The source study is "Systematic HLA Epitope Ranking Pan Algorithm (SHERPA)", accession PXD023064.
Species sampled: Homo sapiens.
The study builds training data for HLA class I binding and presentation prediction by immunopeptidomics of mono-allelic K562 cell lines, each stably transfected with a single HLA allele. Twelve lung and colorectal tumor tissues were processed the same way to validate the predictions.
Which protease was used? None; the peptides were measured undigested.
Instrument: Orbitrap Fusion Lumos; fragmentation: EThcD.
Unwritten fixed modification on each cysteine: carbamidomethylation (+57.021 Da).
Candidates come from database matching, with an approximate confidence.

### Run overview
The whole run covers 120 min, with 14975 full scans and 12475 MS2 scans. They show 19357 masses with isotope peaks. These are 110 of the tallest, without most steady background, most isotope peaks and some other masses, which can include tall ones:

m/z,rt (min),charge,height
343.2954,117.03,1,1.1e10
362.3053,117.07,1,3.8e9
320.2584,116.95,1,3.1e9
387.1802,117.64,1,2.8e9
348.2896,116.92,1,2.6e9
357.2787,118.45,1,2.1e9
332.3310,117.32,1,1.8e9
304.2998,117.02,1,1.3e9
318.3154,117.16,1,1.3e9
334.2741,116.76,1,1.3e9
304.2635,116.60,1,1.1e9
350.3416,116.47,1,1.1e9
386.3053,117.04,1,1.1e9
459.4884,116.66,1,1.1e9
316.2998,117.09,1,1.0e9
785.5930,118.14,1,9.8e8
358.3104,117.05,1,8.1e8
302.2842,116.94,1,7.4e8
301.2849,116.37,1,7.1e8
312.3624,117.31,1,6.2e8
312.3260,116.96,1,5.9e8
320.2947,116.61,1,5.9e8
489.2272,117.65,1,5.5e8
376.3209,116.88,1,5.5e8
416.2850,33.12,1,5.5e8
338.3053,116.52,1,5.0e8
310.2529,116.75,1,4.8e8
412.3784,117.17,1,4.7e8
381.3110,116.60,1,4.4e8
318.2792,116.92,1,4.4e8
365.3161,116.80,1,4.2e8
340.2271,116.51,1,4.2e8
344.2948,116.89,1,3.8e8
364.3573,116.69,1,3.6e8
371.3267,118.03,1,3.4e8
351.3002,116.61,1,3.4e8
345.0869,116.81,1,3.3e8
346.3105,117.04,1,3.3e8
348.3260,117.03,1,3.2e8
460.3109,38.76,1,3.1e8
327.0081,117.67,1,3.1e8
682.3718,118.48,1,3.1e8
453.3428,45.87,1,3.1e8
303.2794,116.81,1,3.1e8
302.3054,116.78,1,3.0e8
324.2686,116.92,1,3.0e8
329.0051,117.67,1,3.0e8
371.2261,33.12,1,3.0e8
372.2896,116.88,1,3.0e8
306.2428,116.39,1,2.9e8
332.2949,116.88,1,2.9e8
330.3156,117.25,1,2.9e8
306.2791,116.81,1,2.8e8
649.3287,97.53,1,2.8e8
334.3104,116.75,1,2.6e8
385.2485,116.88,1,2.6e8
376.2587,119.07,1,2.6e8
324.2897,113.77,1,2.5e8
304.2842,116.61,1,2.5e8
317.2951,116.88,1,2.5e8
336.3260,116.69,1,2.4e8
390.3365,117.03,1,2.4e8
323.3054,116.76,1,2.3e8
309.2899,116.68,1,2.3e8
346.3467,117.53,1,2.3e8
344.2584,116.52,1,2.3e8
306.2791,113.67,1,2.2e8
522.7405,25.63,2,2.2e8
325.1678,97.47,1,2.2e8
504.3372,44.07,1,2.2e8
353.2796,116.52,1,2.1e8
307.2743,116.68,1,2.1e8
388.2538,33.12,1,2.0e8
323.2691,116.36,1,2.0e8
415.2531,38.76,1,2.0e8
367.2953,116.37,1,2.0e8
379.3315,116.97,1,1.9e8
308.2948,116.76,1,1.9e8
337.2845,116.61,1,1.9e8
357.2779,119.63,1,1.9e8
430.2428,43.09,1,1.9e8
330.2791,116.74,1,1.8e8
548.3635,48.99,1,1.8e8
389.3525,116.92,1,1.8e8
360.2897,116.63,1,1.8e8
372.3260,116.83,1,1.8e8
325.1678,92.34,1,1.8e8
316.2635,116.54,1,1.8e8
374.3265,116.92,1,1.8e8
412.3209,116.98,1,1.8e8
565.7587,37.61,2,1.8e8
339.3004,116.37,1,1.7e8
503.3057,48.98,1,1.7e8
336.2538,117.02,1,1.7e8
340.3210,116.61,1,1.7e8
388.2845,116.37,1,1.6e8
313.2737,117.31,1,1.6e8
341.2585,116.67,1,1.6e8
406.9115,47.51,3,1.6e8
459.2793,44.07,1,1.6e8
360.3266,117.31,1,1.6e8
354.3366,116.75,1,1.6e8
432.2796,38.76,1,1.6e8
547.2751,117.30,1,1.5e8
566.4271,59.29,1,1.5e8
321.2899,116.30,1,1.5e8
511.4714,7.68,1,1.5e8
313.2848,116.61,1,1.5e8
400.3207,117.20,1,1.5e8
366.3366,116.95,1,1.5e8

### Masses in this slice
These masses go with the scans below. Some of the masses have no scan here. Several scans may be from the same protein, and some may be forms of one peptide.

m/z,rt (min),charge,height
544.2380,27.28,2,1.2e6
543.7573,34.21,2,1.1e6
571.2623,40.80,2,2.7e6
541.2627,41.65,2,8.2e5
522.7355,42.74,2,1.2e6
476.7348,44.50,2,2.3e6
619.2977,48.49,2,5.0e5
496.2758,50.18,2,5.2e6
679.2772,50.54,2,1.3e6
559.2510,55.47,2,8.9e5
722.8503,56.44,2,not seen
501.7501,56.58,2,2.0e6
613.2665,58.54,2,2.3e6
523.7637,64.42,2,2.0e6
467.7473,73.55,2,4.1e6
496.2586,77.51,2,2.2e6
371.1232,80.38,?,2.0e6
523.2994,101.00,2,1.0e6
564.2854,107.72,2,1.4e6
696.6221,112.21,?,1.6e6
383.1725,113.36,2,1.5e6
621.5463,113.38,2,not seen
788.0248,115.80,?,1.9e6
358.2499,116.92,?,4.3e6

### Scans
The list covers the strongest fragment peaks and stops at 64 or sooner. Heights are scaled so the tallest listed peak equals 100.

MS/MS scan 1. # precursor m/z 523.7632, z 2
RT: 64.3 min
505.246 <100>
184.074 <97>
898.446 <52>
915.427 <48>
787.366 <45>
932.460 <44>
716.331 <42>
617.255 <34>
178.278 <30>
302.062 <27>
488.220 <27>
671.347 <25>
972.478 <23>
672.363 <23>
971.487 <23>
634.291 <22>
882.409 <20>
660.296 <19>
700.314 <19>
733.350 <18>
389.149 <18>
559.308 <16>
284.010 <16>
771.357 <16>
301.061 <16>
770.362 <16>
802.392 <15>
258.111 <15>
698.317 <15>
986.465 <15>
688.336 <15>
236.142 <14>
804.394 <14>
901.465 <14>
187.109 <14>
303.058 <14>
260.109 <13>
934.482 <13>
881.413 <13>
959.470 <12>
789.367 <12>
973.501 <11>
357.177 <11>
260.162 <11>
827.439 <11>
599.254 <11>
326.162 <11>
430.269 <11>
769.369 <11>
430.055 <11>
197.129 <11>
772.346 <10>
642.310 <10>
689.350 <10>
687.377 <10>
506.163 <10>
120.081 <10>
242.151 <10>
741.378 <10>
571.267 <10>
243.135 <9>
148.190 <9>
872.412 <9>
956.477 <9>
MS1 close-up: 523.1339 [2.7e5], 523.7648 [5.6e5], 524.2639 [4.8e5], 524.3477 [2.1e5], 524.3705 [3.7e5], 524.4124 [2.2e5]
Peptide: EVMQEVAQL, very strong
Protein: Serine--tRNA ligase, cytoplasmic (SARS1, P49591)
Fragment annotation:
260.16 y2
430.27 y4
559.31 y5
687.38 y6
671.35 z6
802.39 z7
901.47 z8
488.22 b4
617.26 b5
716.33 b6
787.37 b7
915.43 b8
505.25 c4
634.29 c5
733.35 c6
804.39 c7
932.46 c8
242.15 y2-H2O
243.14 y2-NH3
672.36 z6+H
599.25 b5-H2O
698.32 b6-H2O
769.37 b7-H2O
688.34 a6
258.11 internal QE
260.11 internal MQ
357.18 internal QEV
389.15 internal MQE

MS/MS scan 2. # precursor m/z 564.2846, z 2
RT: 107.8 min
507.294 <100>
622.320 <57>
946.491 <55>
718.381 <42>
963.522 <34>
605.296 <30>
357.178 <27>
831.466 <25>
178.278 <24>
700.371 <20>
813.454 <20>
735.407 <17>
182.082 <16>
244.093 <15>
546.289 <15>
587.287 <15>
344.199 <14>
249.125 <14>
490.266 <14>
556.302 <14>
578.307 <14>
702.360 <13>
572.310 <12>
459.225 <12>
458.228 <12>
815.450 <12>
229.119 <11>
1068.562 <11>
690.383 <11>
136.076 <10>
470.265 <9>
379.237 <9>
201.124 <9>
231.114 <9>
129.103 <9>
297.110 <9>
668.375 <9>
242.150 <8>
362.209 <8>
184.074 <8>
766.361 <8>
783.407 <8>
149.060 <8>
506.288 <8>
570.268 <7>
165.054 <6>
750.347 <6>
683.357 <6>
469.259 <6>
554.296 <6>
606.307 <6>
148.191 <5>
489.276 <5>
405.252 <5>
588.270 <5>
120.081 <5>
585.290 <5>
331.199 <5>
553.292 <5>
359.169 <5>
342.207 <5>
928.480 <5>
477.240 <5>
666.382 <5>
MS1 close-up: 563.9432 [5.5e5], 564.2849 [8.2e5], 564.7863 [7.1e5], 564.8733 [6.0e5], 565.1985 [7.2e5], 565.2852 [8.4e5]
Peptide: FTIQDILDY, very strong
Protein: Exocyst complex component 1 (EXOC1, Q9NV70)
Fragment annotation:
182.08 y1
297.11 y2
766.36 y6
750.35 z6
249.13 b2
362.21 b3
490.27 b4
605.30 b5
718.38 b6
831.47 b7
946.49 b8
379.24 c3
507.29 c4
622.32 c5
735.41 c6
963.52 c8
231.11 b2-H2O
344.20 b3-H2O
587.29 b5-H2O
588.27 b5-NH3
700.37 b6-H2O
813.45 b7-H2O
928.48 b8-H2O
506.29 c4-H
690.38 a6
201.12 internal DI-CO
229.12 internal DI
242.15 internal IQ
244.09 internal QD
357.18 internal IQD
458.23 internal TIQD
470.27 internal IQDI
120.08 imm F
136.08 imm Y

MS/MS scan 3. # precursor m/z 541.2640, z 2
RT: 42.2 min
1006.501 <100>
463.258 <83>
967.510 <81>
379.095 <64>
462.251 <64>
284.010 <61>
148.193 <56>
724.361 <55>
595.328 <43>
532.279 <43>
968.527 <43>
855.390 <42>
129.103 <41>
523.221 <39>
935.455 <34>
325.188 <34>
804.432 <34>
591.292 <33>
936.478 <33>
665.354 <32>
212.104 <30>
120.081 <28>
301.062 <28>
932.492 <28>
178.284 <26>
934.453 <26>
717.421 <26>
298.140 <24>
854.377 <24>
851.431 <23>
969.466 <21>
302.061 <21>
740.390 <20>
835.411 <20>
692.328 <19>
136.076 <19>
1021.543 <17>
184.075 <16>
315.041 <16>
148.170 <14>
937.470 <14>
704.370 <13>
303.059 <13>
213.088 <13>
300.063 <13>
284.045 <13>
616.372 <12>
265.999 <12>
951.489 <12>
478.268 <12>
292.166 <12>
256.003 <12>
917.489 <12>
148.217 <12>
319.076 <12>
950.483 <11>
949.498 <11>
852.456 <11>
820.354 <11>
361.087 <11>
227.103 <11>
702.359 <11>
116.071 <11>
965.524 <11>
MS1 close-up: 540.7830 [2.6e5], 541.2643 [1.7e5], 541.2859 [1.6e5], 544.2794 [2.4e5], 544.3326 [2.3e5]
Peptide: ETFPEAYKP, very strong
Protein: Rho-related GTP-binding protein RhoH (RHOH, Q15669)
Fragment annotation:
116.07 y1
478.27 y4
704.37 y6
851.43 y7
462.25 z4
591.29 z5
835.41 z7
692.33 c6
855.39 c7
935.46 y8-NH3
463.26 z4+H
937.47 z8+H
213.09 b2-H2O
820.35 b7-H2O
298.14 internal PEA
120.08 imm F
136.08 imm Y

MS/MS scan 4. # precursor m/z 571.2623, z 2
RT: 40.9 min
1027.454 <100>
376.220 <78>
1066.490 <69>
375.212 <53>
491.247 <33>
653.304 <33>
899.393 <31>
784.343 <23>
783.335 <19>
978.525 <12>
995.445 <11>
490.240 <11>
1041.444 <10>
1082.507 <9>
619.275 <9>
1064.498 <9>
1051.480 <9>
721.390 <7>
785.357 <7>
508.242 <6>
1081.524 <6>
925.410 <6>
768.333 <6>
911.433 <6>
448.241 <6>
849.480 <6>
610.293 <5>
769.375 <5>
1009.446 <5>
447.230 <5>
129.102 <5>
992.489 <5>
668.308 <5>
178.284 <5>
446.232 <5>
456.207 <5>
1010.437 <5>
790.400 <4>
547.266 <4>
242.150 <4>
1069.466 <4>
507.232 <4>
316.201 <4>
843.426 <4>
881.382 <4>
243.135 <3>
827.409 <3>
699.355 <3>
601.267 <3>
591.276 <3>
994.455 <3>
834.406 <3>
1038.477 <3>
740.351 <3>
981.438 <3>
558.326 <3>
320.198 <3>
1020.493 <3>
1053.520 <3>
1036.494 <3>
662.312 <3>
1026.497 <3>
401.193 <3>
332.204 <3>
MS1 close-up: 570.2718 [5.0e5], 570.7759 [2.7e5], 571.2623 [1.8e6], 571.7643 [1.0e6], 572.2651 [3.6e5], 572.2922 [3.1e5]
Peptide: ETKDYMNQL, very strong
Protein: F-box only protein 38 (FBXO38, Q6PIJ6)
Fragment annotation:
668.31 y5
783.34 y6
911.43 y7
1010.44 b8
376.22 c3
491.25 c4
785.36 c6
899.39 c7
1027.45 c8
242.15 y2-H2O
243.14 y2-NH3
995.45 y8-NH3
456.21 b4-H2O
619.28 b5-H2O
375.21 c3-H
490.24 c4-H
653.30 c5-H
784.34 c6-H
508.24 internal TKDY

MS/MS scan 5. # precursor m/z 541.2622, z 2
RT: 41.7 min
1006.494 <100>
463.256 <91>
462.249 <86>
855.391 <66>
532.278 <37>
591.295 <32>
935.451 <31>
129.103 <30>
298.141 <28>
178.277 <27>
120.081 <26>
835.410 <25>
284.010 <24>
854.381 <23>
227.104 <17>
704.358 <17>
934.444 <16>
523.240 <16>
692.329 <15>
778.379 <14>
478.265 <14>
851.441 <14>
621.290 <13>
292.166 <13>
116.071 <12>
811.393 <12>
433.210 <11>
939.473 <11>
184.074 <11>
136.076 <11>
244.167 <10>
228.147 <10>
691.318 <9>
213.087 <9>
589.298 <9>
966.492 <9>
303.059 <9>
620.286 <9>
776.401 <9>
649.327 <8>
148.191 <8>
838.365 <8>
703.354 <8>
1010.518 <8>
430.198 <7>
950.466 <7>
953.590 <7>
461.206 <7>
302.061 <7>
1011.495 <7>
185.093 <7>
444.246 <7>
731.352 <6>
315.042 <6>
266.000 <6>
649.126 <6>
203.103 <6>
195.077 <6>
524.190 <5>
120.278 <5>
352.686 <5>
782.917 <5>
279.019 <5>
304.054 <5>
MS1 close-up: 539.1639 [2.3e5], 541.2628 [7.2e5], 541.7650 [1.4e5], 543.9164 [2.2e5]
Same precursor as scan 3. The peaks in common include that scan's c7, y1, y4, y6, y7, z4, z5 and z7.
Peptide: ETFPEAYKP, very strong
Protein: Rho-related GTP-binding protein RhoH (RHOH, Q15669)
Fragment annotation:
116.07 y1
244.17 y2
478.27 y4
704.36 y6
352.69 y6++
851.44 y7
228.15 z2
462.25 z4
591.30 z5
835.41 z7
838.37 b7
621.29 c5
692.33 c6
855.39 c7
589.30 y5-H2O
935.45 y8-NH3
463.26 z4+H
213.09 b2-H2O
620.29 c5-H
691.32 c6-H
854.38 c7-H
203.10 a2
298.14 internal PEA
461.21 internal PEAY
120.08 imm F
136.08 imm Y

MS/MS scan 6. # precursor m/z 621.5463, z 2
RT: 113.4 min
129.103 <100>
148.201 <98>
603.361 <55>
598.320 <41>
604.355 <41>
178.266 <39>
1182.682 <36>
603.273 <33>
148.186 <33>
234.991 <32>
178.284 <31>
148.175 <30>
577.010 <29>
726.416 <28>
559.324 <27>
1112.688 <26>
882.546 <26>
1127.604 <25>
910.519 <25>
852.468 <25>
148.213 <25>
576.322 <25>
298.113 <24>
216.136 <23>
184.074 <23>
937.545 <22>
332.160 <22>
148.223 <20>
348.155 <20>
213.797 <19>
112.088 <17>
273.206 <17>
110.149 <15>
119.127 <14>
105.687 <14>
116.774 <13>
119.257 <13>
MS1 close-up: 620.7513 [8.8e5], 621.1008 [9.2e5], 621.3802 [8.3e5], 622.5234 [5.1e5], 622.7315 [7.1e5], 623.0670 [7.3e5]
Peptide: unassigned

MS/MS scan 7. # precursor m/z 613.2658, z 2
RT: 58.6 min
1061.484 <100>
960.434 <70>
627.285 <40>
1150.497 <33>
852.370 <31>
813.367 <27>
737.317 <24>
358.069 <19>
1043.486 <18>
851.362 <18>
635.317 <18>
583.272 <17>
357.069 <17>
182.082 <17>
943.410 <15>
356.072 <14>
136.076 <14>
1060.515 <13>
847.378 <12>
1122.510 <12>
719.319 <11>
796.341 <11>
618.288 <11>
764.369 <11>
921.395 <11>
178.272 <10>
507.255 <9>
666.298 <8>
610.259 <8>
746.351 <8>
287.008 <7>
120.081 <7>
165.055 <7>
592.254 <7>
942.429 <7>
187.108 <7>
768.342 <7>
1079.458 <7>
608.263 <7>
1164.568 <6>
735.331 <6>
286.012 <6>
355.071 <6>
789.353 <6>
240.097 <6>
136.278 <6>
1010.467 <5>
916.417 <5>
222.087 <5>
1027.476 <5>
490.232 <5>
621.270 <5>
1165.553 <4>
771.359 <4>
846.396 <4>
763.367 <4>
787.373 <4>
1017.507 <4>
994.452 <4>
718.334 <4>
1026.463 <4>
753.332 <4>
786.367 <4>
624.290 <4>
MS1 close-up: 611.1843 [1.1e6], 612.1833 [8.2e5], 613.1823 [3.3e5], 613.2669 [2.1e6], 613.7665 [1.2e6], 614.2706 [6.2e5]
Peptide: ETQNHWFTY, very strong
Protein: Proteasome subunit alpha type-5 (PSMA5, P28066)
Fragment annotation:
182.08 y1
753.33 y5
737.32 z5
851.36 z6
610.26 b5
796.34 b6
943.41 b7
490.23 c4
627.29 c5
813.37 c6
960.43 c7
1061.48 c8
735.33 y5-H2O
1079.46 y8-NH3
852.37 z6+H
592.25 b5-H2O
768.34 a6
120.08 imm F
136.08 imm Y

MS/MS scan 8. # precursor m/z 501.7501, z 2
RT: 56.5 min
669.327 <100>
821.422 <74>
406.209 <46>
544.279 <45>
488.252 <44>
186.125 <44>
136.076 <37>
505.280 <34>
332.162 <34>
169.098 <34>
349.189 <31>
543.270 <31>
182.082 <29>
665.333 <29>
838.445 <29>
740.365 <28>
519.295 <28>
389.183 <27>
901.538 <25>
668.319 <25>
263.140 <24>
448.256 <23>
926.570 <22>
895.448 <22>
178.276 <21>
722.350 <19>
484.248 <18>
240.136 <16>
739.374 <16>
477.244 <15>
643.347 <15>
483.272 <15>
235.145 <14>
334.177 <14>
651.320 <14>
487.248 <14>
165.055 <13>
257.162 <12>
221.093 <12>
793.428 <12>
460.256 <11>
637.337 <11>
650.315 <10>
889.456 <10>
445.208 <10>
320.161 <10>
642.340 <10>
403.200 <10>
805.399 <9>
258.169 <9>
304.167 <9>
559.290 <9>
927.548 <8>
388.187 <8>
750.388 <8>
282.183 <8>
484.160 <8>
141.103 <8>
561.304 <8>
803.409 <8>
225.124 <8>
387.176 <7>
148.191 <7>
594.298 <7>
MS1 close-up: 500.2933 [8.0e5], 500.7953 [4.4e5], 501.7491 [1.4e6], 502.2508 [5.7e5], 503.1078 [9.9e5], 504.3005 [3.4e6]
Peptide: YVAPAYGVY, very strong
Protein: Dolichyl pyrophosphate Glc1Man9GlcNAc2 alpha-1,3-glucosyltransferase (ALG8, Q9BVK2)
Fragment annotation:
182.08 y1
669.33 y6
740.37 y7
263.14 b2
334.18 b3
665.33 b6
722.35 b7
821.42 b8
448.26 c4
519.30 c5
739.37 c7
838.45 c8
320.16 y3-H2O
803.41 b8-H2O
235.15 a2
637.34 a6
793.43 a8
240.14 internal APA
332.16 internal PAY
389.18 internal PAYG
403.20 internal APAY
488.25 internal PAYGV
136.08 imm Y

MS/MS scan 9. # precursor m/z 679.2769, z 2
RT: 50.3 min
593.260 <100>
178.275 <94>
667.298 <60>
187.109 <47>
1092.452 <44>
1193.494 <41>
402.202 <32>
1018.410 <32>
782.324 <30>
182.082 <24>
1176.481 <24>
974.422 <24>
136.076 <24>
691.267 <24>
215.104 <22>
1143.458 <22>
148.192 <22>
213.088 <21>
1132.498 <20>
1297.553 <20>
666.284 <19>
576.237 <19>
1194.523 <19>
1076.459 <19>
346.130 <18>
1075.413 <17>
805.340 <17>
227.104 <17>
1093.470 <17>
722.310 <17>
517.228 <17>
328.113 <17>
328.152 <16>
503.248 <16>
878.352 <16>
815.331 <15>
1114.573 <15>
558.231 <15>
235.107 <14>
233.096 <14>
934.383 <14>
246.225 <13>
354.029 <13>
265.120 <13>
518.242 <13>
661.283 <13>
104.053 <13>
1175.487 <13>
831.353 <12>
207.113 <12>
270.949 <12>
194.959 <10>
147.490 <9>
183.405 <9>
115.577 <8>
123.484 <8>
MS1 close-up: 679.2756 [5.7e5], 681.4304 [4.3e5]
Peptide: DVMTEDPETGTY, very strong
Protein: Importin-11 (IPO11, Q9UI26)
Fragment annotation:
182.08 y1
667.30 y6
782.32 y7
1143.46 y10
215.10 b2
576.24 b5
691.27 b6
1018.41 b9
1075.41 b10
1176.48 b11
593.26 c5
805.34 c7
934.38 c8
1092.45 c10
1193.49 c11
265.12 y2-H2O
558.23 b5-H2O
187.11 a2
213.09 internal DP
227.10 internal PE
233.10 internal MT
328.15 internal PET
104.05 imm M
136.08 imm Y

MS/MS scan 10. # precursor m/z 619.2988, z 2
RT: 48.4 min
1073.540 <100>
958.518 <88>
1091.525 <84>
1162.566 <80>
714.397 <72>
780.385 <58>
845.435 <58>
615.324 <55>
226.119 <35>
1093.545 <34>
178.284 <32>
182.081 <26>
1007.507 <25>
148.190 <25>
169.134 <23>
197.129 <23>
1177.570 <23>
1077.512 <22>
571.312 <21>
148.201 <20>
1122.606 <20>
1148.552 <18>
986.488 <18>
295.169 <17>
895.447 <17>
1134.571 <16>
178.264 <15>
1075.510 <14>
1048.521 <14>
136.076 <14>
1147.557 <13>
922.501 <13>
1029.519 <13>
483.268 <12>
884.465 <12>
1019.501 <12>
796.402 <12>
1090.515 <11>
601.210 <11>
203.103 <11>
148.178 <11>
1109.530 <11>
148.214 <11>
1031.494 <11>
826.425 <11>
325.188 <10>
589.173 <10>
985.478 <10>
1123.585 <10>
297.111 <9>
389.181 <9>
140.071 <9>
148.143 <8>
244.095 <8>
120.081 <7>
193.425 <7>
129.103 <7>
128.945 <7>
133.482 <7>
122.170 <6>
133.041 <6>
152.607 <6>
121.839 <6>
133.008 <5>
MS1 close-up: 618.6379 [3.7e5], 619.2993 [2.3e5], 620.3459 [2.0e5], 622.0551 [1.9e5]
Peptide: ETPNRVMLDY, very strong
Protein: Protein bicaudal D homolog 1 (BICD1, Q96G01) (or a close relative)
Fragment annotation:
182.08 y1
297.11 y2
796.40 y6
1007.51 y8
780.39 z6
615.32 c5
714.40 c6
845.44 c7
958.52 c8
1073.54 c9
1090.52 y9-H2O
1091.53 y9-NH3
1093.55 z9+H
203.10 a2
136.08 imm Y

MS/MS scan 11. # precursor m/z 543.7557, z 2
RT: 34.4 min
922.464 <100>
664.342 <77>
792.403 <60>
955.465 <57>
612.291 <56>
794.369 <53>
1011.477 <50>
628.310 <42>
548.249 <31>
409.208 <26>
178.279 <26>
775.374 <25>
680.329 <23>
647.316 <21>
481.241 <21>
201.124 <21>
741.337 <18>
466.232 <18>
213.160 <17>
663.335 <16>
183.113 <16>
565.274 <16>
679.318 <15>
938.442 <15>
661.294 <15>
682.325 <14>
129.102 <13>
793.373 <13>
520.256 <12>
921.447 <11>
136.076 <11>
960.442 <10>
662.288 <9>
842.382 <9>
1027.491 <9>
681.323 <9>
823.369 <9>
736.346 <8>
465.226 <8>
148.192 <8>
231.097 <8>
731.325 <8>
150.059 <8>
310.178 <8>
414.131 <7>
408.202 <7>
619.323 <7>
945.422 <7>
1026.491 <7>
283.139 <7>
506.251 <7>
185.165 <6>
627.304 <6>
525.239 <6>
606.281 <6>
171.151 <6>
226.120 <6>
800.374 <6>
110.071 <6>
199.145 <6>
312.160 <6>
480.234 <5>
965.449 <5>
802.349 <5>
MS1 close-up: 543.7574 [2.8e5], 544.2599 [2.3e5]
Peptide: EVTEFGNKY, very strong
Protein: Prostaglandin E synthase 2 (PTGES2, Q9H7Z7)
Fragment annotation:
310.18 y2
481.24 y4
628.31 y5
408.20 z3
465.23 z4
612.29 z5
741.34 z6
842.38 z7
606.28 b5
680.33 c6
794.37 c7
922.46 c8
409.21 z3+H
466.23 z4+H
312.16 b3-H2O
679.32 c6-H
201.12 a2
136.08 imm Y

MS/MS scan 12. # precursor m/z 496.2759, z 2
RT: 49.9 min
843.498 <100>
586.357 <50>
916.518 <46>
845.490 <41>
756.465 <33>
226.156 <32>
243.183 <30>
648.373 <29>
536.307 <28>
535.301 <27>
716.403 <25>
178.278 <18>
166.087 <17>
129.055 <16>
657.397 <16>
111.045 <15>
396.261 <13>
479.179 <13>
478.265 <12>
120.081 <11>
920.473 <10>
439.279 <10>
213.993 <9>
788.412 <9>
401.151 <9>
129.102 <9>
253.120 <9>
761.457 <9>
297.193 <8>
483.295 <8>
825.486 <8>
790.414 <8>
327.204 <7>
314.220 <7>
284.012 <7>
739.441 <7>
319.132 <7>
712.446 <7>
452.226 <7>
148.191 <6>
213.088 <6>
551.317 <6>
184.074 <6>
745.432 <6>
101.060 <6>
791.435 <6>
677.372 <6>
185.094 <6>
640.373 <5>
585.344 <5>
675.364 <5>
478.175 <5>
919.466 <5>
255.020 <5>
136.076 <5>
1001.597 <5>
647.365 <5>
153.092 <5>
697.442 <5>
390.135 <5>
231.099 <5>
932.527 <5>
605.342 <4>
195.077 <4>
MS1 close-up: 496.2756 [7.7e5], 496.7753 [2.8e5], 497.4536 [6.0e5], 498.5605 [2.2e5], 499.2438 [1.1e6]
Peptide: ETIPKAVSF, very strong
Protein: HEAT repeat-containing protein 1 (HEATR1, Q9H583)
Fragment annotation:
166.09 y1
253.12 y2
551.32 y5
648.37 y6
761.46 y7
535.30 z5
745.43 z7
231.10 b2
640.37 b6
739.44 b7
586.36 c5
657.40 c6
756.47 c7
843.50 c8
845.49 y8-NH3
536.31 z5+H
213.09 b2-H2O
226.16 internal PK
297.19 internal PKA
396.26 internal PKAV
483.30 internal PKAVS
120.08 imm F

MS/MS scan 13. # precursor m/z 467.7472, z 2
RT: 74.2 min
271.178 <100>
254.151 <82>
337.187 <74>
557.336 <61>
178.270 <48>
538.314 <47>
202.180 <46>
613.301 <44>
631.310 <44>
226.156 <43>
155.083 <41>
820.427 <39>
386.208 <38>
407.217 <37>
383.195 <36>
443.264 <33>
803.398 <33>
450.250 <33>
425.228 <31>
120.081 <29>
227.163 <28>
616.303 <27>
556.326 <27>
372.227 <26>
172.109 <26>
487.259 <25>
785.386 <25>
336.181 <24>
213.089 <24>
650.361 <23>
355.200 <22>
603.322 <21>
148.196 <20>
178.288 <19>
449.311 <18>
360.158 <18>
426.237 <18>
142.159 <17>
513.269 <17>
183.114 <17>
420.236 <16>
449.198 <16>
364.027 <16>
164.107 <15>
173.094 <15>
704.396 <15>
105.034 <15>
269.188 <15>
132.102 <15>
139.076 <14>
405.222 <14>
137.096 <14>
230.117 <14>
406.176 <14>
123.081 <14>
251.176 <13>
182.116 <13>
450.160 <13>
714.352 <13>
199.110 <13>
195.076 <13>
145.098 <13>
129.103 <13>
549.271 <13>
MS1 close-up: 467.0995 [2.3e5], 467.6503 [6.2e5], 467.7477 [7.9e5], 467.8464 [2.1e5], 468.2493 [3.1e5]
Peptide: ETFPGVTAL, very strong
Protein: Major histocompatibility complex class I-related protein 1 (MR1, Q95460)
Fragment annotation:
132.10 y1
557.34 y6
704.40 y7
631.31 b6
803.40 b8
549.27 c5
820.43 c8
213.09 b2-H2O
360.16 b3-H2O
613.30 b6-H2O
714.35 b7-H2O
785.39 b8-H2O
603.32 a6
254.15 internal PGV
355.20 internal PGVT
426.24 internal PGVTA
120.08 imm F

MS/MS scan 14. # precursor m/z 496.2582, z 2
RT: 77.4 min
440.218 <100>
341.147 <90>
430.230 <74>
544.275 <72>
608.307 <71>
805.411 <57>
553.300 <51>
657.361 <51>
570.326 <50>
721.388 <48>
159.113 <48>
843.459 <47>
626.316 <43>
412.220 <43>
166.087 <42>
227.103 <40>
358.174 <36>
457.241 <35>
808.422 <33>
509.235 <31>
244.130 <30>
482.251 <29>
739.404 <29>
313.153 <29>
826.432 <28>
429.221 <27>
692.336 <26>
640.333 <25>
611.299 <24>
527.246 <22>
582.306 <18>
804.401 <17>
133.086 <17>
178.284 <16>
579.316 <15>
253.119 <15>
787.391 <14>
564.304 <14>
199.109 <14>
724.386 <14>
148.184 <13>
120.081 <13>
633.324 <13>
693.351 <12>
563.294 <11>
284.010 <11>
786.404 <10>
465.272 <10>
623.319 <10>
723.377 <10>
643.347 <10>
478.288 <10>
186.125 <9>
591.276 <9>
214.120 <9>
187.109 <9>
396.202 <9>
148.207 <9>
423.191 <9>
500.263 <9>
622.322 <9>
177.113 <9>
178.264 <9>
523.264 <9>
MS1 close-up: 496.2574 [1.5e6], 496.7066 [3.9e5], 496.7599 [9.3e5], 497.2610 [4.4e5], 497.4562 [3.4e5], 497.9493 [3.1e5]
Peptide: SVPENVLSF, very strong
Protein: Serine--tRNA ligase, cytoplasmic (SARS1, P49591)
Fragment annotation:
166.09 y1
253.12 y2
465.27 y4
579.32 y5
805.41 y7
563.29 z5
692.34 z6
187.11 b2
527.25 b5
626.32 b6
739.40 b7
826.43 b8
430.23 c4
544.28 c5
643.35 c6
843.46 c8
564.30 z5+H
693.35 z6+H
509.24 b5-H2O
608.31 b6-H2O
721.39 b7-H2O
808.42 b8-H2O
429.22 c4-H
159.11 a2
186.13 internal NV-CO
199.11 internal PE-CO
214.12 internal NV
227.10 internal PE
341.15 internal PEN
440.22 internal VPEN
553.30 internal PENVL
640.33 internal PENVLS
120.08 imm F

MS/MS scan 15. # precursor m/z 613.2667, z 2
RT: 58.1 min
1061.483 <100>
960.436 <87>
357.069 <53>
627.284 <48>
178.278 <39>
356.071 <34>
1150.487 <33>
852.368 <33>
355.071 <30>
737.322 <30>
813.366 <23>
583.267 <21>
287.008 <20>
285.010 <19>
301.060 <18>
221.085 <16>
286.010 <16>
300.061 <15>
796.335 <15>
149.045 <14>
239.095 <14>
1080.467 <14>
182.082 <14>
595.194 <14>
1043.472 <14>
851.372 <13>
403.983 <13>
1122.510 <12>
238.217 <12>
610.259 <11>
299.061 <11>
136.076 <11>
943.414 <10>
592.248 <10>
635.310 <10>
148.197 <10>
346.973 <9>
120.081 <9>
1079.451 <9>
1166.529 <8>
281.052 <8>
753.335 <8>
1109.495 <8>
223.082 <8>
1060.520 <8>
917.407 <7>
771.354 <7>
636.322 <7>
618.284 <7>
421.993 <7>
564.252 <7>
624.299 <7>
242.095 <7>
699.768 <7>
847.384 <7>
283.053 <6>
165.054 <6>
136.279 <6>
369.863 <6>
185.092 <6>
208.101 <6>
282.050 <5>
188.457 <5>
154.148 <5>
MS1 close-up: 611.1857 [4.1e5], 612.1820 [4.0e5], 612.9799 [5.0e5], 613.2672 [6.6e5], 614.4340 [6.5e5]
Same precursor as scan 7 and at about the same time. The peaks in common include that scan's c5, c6, c7, c8, y1, y5, z5 and z6.
Peptide: ETQNHWFTY, very strong
Protein: Proteasome subunit alpha type-5 (PSMA5, P28066)
Fragment annotation:
182.08 y1
753.34 y5
737.32 z5
851.37 z6
1080.47 z8
610.26 b5
796.34 b6
943.41 b7
627.28 c5
813.37 c6
960.44 c7
1061.48 c8
1079.45 y8-NH3
852.37 z6+H
592.25 b5-H2O
120.08 imm F
136.08 imm Y

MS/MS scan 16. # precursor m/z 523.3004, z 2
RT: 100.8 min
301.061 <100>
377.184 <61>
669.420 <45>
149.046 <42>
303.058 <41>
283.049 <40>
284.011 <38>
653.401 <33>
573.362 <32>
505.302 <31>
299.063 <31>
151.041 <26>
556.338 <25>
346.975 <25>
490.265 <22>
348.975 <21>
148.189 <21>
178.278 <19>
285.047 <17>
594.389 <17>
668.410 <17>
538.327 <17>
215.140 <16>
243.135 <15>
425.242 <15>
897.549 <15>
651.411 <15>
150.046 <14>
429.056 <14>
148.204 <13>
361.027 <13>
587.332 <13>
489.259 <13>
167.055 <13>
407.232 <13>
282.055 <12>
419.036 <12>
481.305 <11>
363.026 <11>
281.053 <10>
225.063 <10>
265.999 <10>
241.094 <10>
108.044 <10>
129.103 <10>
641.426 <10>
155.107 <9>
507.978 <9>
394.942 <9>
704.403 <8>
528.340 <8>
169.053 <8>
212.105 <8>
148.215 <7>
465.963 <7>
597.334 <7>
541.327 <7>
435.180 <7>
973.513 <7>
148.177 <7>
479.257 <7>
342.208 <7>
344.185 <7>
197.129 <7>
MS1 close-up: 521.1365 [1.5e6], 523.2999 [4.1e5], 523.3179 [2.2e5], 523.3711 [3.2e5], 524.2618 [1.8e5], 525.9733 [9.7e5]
Peptide: ELVTIIPNF, very strong
Protein: DNA replication complex GINS protein PSF2 (GINS2, Q9Y248)
Fragment annotation:
377.18 y3
490.27 y4
704.40 y6
587.33 z5
243.14 b2
342.21 b3
556.34 b5
669.42 b6
573.36 c5
897.55 c8
425.24 b4-H2O
538.33 b5-H2O
651.41 b6-H2O
215.14 a2
528.34 a5
641.43 a6

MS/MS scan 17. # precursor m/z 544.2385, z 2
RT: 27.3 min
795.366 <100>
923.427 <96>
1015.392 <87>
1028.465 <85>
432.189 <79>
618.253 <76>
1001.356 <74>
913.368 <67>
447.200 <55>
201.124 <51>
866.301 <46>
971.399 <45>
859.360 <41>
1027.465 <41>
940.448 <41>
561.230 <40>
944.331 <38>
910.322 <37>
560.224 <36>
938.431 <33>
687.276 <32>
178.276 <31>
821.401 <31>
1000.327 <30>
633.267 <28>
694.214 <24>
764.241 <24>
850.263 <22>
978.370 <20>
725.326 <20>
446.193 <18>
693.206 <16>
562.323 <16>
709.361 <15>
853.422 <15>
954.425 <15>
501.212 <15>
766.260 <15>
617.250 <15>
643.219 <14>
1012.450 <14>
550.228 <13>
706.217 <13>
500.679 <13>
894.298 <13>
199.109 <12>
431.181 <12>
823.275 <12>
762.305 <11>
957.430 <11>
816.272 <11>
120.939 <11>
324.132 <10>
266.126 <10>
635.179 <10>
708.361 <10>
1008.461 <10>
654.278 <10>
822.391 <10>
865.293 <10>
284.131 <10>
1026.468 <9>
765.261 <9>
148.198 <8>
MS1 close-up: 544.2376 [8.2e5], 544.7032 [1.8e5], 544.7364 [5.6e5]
Peptide: DLPEGEHQY, very strong
Protein: 5'-AMP-activated protein kinase subunit beta-1 (PRKAB1, Q9Y478) (or a close relative)
Fragment annotation:
447.20 y3
633.27 y5
762.31 y6
859.36 y7
431.18 z3
560.22 z4
617.25 z5
795.37 c7
923.43 c8
432.19 z3+H
561.23 z4+H
618.25 z5+H
957.43 z8+H
201.12 a2
324.13 internal GEH
550.23 internal PEGEH

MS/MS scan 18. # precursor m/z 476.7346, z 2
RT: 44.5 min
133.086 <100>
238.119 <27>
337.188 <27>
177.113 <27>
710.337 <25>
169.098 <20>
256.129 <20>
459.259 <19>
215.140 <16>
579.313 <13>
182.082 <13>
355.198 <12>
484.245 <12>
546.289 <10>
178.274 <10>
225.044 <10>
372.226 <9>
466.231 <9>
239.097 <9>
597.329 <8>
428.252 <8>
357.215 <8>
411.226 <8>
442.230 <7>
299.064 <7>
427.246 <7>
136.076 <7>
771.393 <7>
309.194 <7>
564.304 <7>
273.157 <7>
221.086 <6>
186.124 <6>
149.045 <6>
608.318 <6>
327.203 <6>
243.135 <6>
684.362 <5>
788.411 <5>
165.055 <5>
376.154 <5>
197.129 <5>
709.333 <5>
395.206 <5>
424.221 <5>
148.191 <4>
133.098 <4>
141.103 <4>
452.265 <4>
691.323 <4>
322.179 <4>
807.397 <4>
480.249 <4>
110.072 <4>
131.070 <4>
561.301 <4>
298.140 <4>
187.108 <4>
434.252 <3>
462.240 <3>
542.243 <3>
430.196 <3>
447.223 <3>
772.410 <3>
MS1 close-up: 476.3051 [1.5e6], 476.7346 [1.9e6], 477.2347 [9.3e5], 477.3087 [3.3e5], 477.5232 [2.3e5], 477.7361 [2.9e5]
Peptide: EIPASVSSY, very strong
Protein: Forkhead box protein O4 (FOXO4, P98177)
Fragment annotation:
182.08 y1
542.24 y5
710.34 y7
807.40 z8
243.14 b2
411.23 b4
597.33 b6
684.36 b7
771.39 b8
357.22 c3
428.25 c4
788.41 c8
322.18 b3-H2O
480.25 b5-H2O
579.31 b6-H2O
427.25 c4-H
215.14 a2
238.12 internal PAS-H2O
256.13 internal PAS
355.20 internal PASV
442.23 internal PASVS
136.08 imm Y

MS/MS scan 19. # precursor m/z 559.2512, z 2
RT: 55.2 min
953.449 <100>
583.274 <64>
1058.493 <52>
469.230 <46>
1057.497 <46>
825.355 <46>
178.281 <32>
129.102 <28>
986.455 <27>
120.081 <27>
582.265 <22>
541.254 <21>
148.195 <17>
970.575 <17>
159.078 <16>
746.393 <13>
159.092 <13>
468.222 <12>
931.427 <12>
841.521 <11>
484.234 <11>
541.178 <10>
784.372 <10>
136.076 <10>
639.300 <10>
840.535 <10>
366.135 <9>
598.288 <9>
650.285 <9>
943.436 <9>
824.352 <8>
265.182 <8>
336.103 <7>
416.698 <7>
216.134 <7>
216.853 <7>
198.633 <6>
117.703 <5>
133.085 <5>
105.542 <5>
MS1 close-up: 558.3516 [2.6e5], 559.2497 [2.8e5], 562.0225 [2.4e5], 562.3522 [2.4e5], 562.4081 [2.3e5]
Peptide: DAFWNSSKY, very strong
Protein: Glycerol-3-phosphate acyltransferase 4 (GPAT4, Q86UL3) (or a close relative)
Fragment annotation:
484.23 y4
598.29 y5
784.37 y6
931.43 y7
468.22 z4
582.27 z5
986.46 z8
825.36 c7
953.45 c8
469.23 z4+H
583.27 z5+H
650.29 c5-H
824.35 c7-H
159.08 a2
216.13 internal SK
120.08 imm F
136.08 imm Y
159.09 imm W

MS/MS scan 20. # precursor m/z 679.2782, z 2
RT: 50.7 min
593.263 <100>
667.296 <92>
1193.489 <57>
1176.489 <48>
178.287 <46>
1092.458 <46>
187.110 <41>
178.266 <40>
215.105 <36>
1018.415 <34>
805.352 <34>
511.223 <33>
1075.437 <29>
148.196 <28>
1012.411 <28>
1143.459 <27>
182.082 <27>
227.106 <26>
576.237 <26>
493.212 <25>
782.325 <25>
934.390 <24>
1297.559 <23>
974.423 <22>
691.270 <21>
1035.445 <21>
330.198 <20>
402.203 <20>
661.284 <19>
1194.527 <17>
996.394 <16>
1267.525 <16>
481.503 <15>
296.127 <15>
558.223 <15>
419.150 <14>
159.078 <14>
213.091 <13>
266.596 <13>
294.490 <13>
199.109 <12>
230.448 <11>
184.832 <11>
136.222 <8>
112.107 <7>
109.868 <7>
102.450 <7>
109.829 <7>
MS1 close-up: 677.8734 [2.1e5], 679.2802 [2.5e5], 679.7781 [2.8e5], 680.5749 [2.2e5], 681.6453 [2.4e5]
The same precursor as scan 9 and at about the same time. Recurring here: that scan's c7, c8, c10, c11, y1, y6, y7 and y10.
Peptide: DVMTEDPETGTY, very strong
Protein: Importin-11 (IPO11, Q9UI26)
Fragment annotation:
182.08 y1
667.30 y6
782.33 y7
1012.41 y9
1143.46 y10
996.39 z9
215.11 b2
576.24 b5
691.27 b6
1018.42 b9
1075.44 b10
1176.49 b11
593.26 c5
805.35 c7
934.39 c8
1035.45 c9
1092.46 c10
1193.49 c11
558.22 b5-H2O
187.11 a2
159.08 internal TG
199.11 internal PE-CO
227.11 internal PE

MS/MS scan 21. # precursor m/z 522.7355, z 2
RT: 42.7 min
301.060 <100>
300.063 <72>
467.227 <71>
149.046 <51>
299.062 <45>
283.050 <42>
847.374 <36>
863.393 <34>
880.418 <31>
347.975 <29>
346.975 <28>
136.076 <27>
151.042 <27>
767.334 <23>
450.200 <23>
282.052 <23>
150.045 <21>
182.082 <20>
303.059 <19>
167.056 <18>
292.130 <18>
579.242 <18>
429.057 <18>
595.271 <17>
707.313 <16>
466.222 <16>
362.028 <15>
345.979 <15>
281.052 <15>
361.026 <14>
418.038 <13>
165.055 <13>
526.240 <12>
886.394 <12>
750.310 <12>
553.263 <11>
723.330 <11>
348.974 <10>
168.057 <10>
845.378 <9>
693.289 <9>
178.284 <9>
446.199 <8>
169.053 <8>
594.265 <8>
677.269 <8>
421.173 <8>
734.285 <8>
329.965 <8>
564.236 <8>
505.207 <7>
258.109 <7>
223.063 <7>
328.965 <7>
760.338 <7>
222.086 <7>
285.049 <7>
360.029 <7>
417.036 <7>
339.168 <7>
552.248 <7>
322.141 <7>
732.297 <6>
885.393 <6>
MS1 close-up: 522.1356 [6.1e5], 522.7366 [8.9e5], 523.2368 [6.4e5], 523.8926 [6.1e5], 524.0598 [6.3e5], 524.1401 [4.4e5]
Peptide: SAYQEGGGLY, very strong
Protein: 26S proteasome non-ATPase regulatory subunit 1 (PSMD1, Q99460)
Fragment annotation:
182.08 y1
595.27 y6
723.33 y7
886.39 y8
707.31 z7
322.14 b3
450.20 b4
579.24 b5
693.29 b7
750.31 b8
863.39 b9
339.17 c3
467.23 c4
767.33 c8
880.42 c9
732.30 b8-H2O
845.38 b9-H2O
466.22 c4-H
421.17 internal YQE
136.08 imm Y

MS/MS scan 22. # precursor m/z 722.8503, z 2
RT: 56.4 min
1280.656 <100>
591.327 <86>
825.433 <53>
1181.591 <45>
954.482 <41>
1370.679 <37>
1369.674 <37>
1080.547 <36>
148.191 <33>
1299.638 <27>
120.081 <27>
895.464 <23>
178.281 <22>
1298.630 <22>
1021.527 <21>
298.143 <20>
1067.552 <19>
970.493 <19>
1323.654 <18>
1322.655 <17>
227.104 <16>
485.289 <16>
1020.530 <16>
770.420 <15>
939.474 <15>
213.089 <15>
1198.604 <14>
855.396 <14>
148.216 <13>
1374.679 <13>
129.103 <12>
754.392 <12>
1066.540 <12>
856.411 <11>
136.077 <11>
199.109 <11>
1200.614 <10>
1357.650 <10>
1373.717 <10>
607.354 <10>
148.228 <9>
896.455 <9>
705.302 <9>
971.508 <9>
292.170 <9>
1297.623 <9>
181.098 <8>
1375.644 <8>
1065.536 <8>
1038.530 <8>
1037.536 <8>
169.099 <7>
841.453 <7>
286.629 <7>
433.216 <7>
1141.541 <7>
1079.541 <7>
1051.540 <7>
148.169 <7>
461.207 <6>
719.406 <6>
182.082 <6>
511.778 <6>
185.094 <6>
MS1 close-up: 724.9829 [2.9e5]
Compared with scan 3, this peptide measures about 363.17 Da heavier. Shared peaks include that scan's c7. Shifted by that mass: scan 3's y4 to 841.45 (y7 here), y6 to 1067.55 (y9 here), z4 to 825.43 (z7 here), z5 to 954.48 (z8 here), z7 to 1198.60 (z10 here).
Peptide: ETFPEAYKPTVY, very strong
Protein: Rho-related GTP-binding protein RhoH (RHOH, Q15669)
Fragment annotation:
182.08 y1
607.35 y5
770.42 y6
841.45 y7
970.49 y8
1067.55 y9
591.33 z5
754.39 z6
825.43 z7
954.48 z8
1051.54 z9
1198.60 z10
1299.64 z11
855.40 c7
1080.55 c9
1181.59 c10
1280.66 c11
1298.63 y11-NH3
213.09 b2-H2O
1079.54 c9-H
181.10 internal PT-H2O
199.11 internal PT
227.10 internal PE
292.17 internal YK
298.14 internal PEA
461.21 internal PEAY
120.08 imm F
136.08 imm Y

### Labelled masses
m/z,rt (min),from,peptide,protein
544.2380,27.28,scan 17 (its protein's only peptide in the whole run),DLPEGEHQY,PRKAB1 (or a close relative) (rests on one peptide)
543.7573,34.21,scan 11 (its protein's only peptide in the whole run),EVTEFGNKY,PTGES2 (rests on one peptide)
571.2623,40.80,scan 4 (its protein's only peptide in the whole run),ETKDYMNQL,FBXO38 (rests on one peptide)
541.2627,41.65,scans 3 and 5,ETFPEAYKP,RHOH
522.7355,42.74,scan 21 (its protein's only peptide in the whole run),SAYQEGGGLY,PSMD1 (rests on one peptide)
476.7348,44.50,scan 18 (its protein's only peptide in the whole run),EIPASVSSY,FOXO4 (rests on one peptide)
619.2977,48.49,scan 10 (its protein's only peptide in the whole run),ETPNRVMLDY,BICD1 (or a close relative) (rests on one peptide)
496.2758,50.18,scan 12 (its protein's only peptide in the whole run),ETIPKAVSF,HEATR1 (rests on one peptide)
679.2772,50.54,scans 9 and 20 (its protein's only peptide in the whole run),DVMTEDPETGTY,IPO11 (rests on one peptide)
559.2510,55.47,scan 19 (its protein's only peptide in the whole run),DAFWNSSKY,GPAT4 (or a close relative) (rests on one peptide)
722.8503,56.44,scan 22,ETFPEAYKPTVY,RHOH
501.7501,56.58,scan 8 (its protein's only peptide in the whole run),YVAPAYGVY,ALG8 (rests on one peptide)
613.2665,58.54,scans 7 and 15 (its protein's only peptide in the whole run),ETQNHWFTY,PSMA5 (rests on one peptide)
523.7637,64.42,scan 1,EVMQEVAQL,SARS1
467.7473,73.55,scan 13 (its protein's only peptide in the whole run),ETFPGVTAL,MR1 (rests on one peptide)
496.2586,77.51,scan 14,SVPENVLSF,SARS1
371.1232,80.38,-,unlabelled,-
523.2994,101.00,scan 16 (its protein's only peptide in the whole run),ELVTIIPNF,GINS2 (rests on one peptide)
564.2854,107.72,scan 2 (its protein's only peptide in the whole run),FTIQDILDY,EXOC1 (rests on one peptide)
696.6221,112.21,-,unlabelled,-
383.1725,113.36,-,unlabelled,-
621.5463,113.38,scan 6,unlabelled,-
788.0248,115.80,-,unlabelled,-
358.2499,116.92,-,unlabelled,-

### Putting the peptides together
- Scans 1 and 14: 2 peptides of Serine--tRNA ligase, cytoplasmic (SARS1, P49591). These scans cover residues 79-87 and 232-240 of its 514 residues.
- Scans 3, 5 and 22: 2 peptides of Rho-related GTP-binding protein RhoH (RHOH, Q15669). These scans cover residues 27-38 of its 191 residues.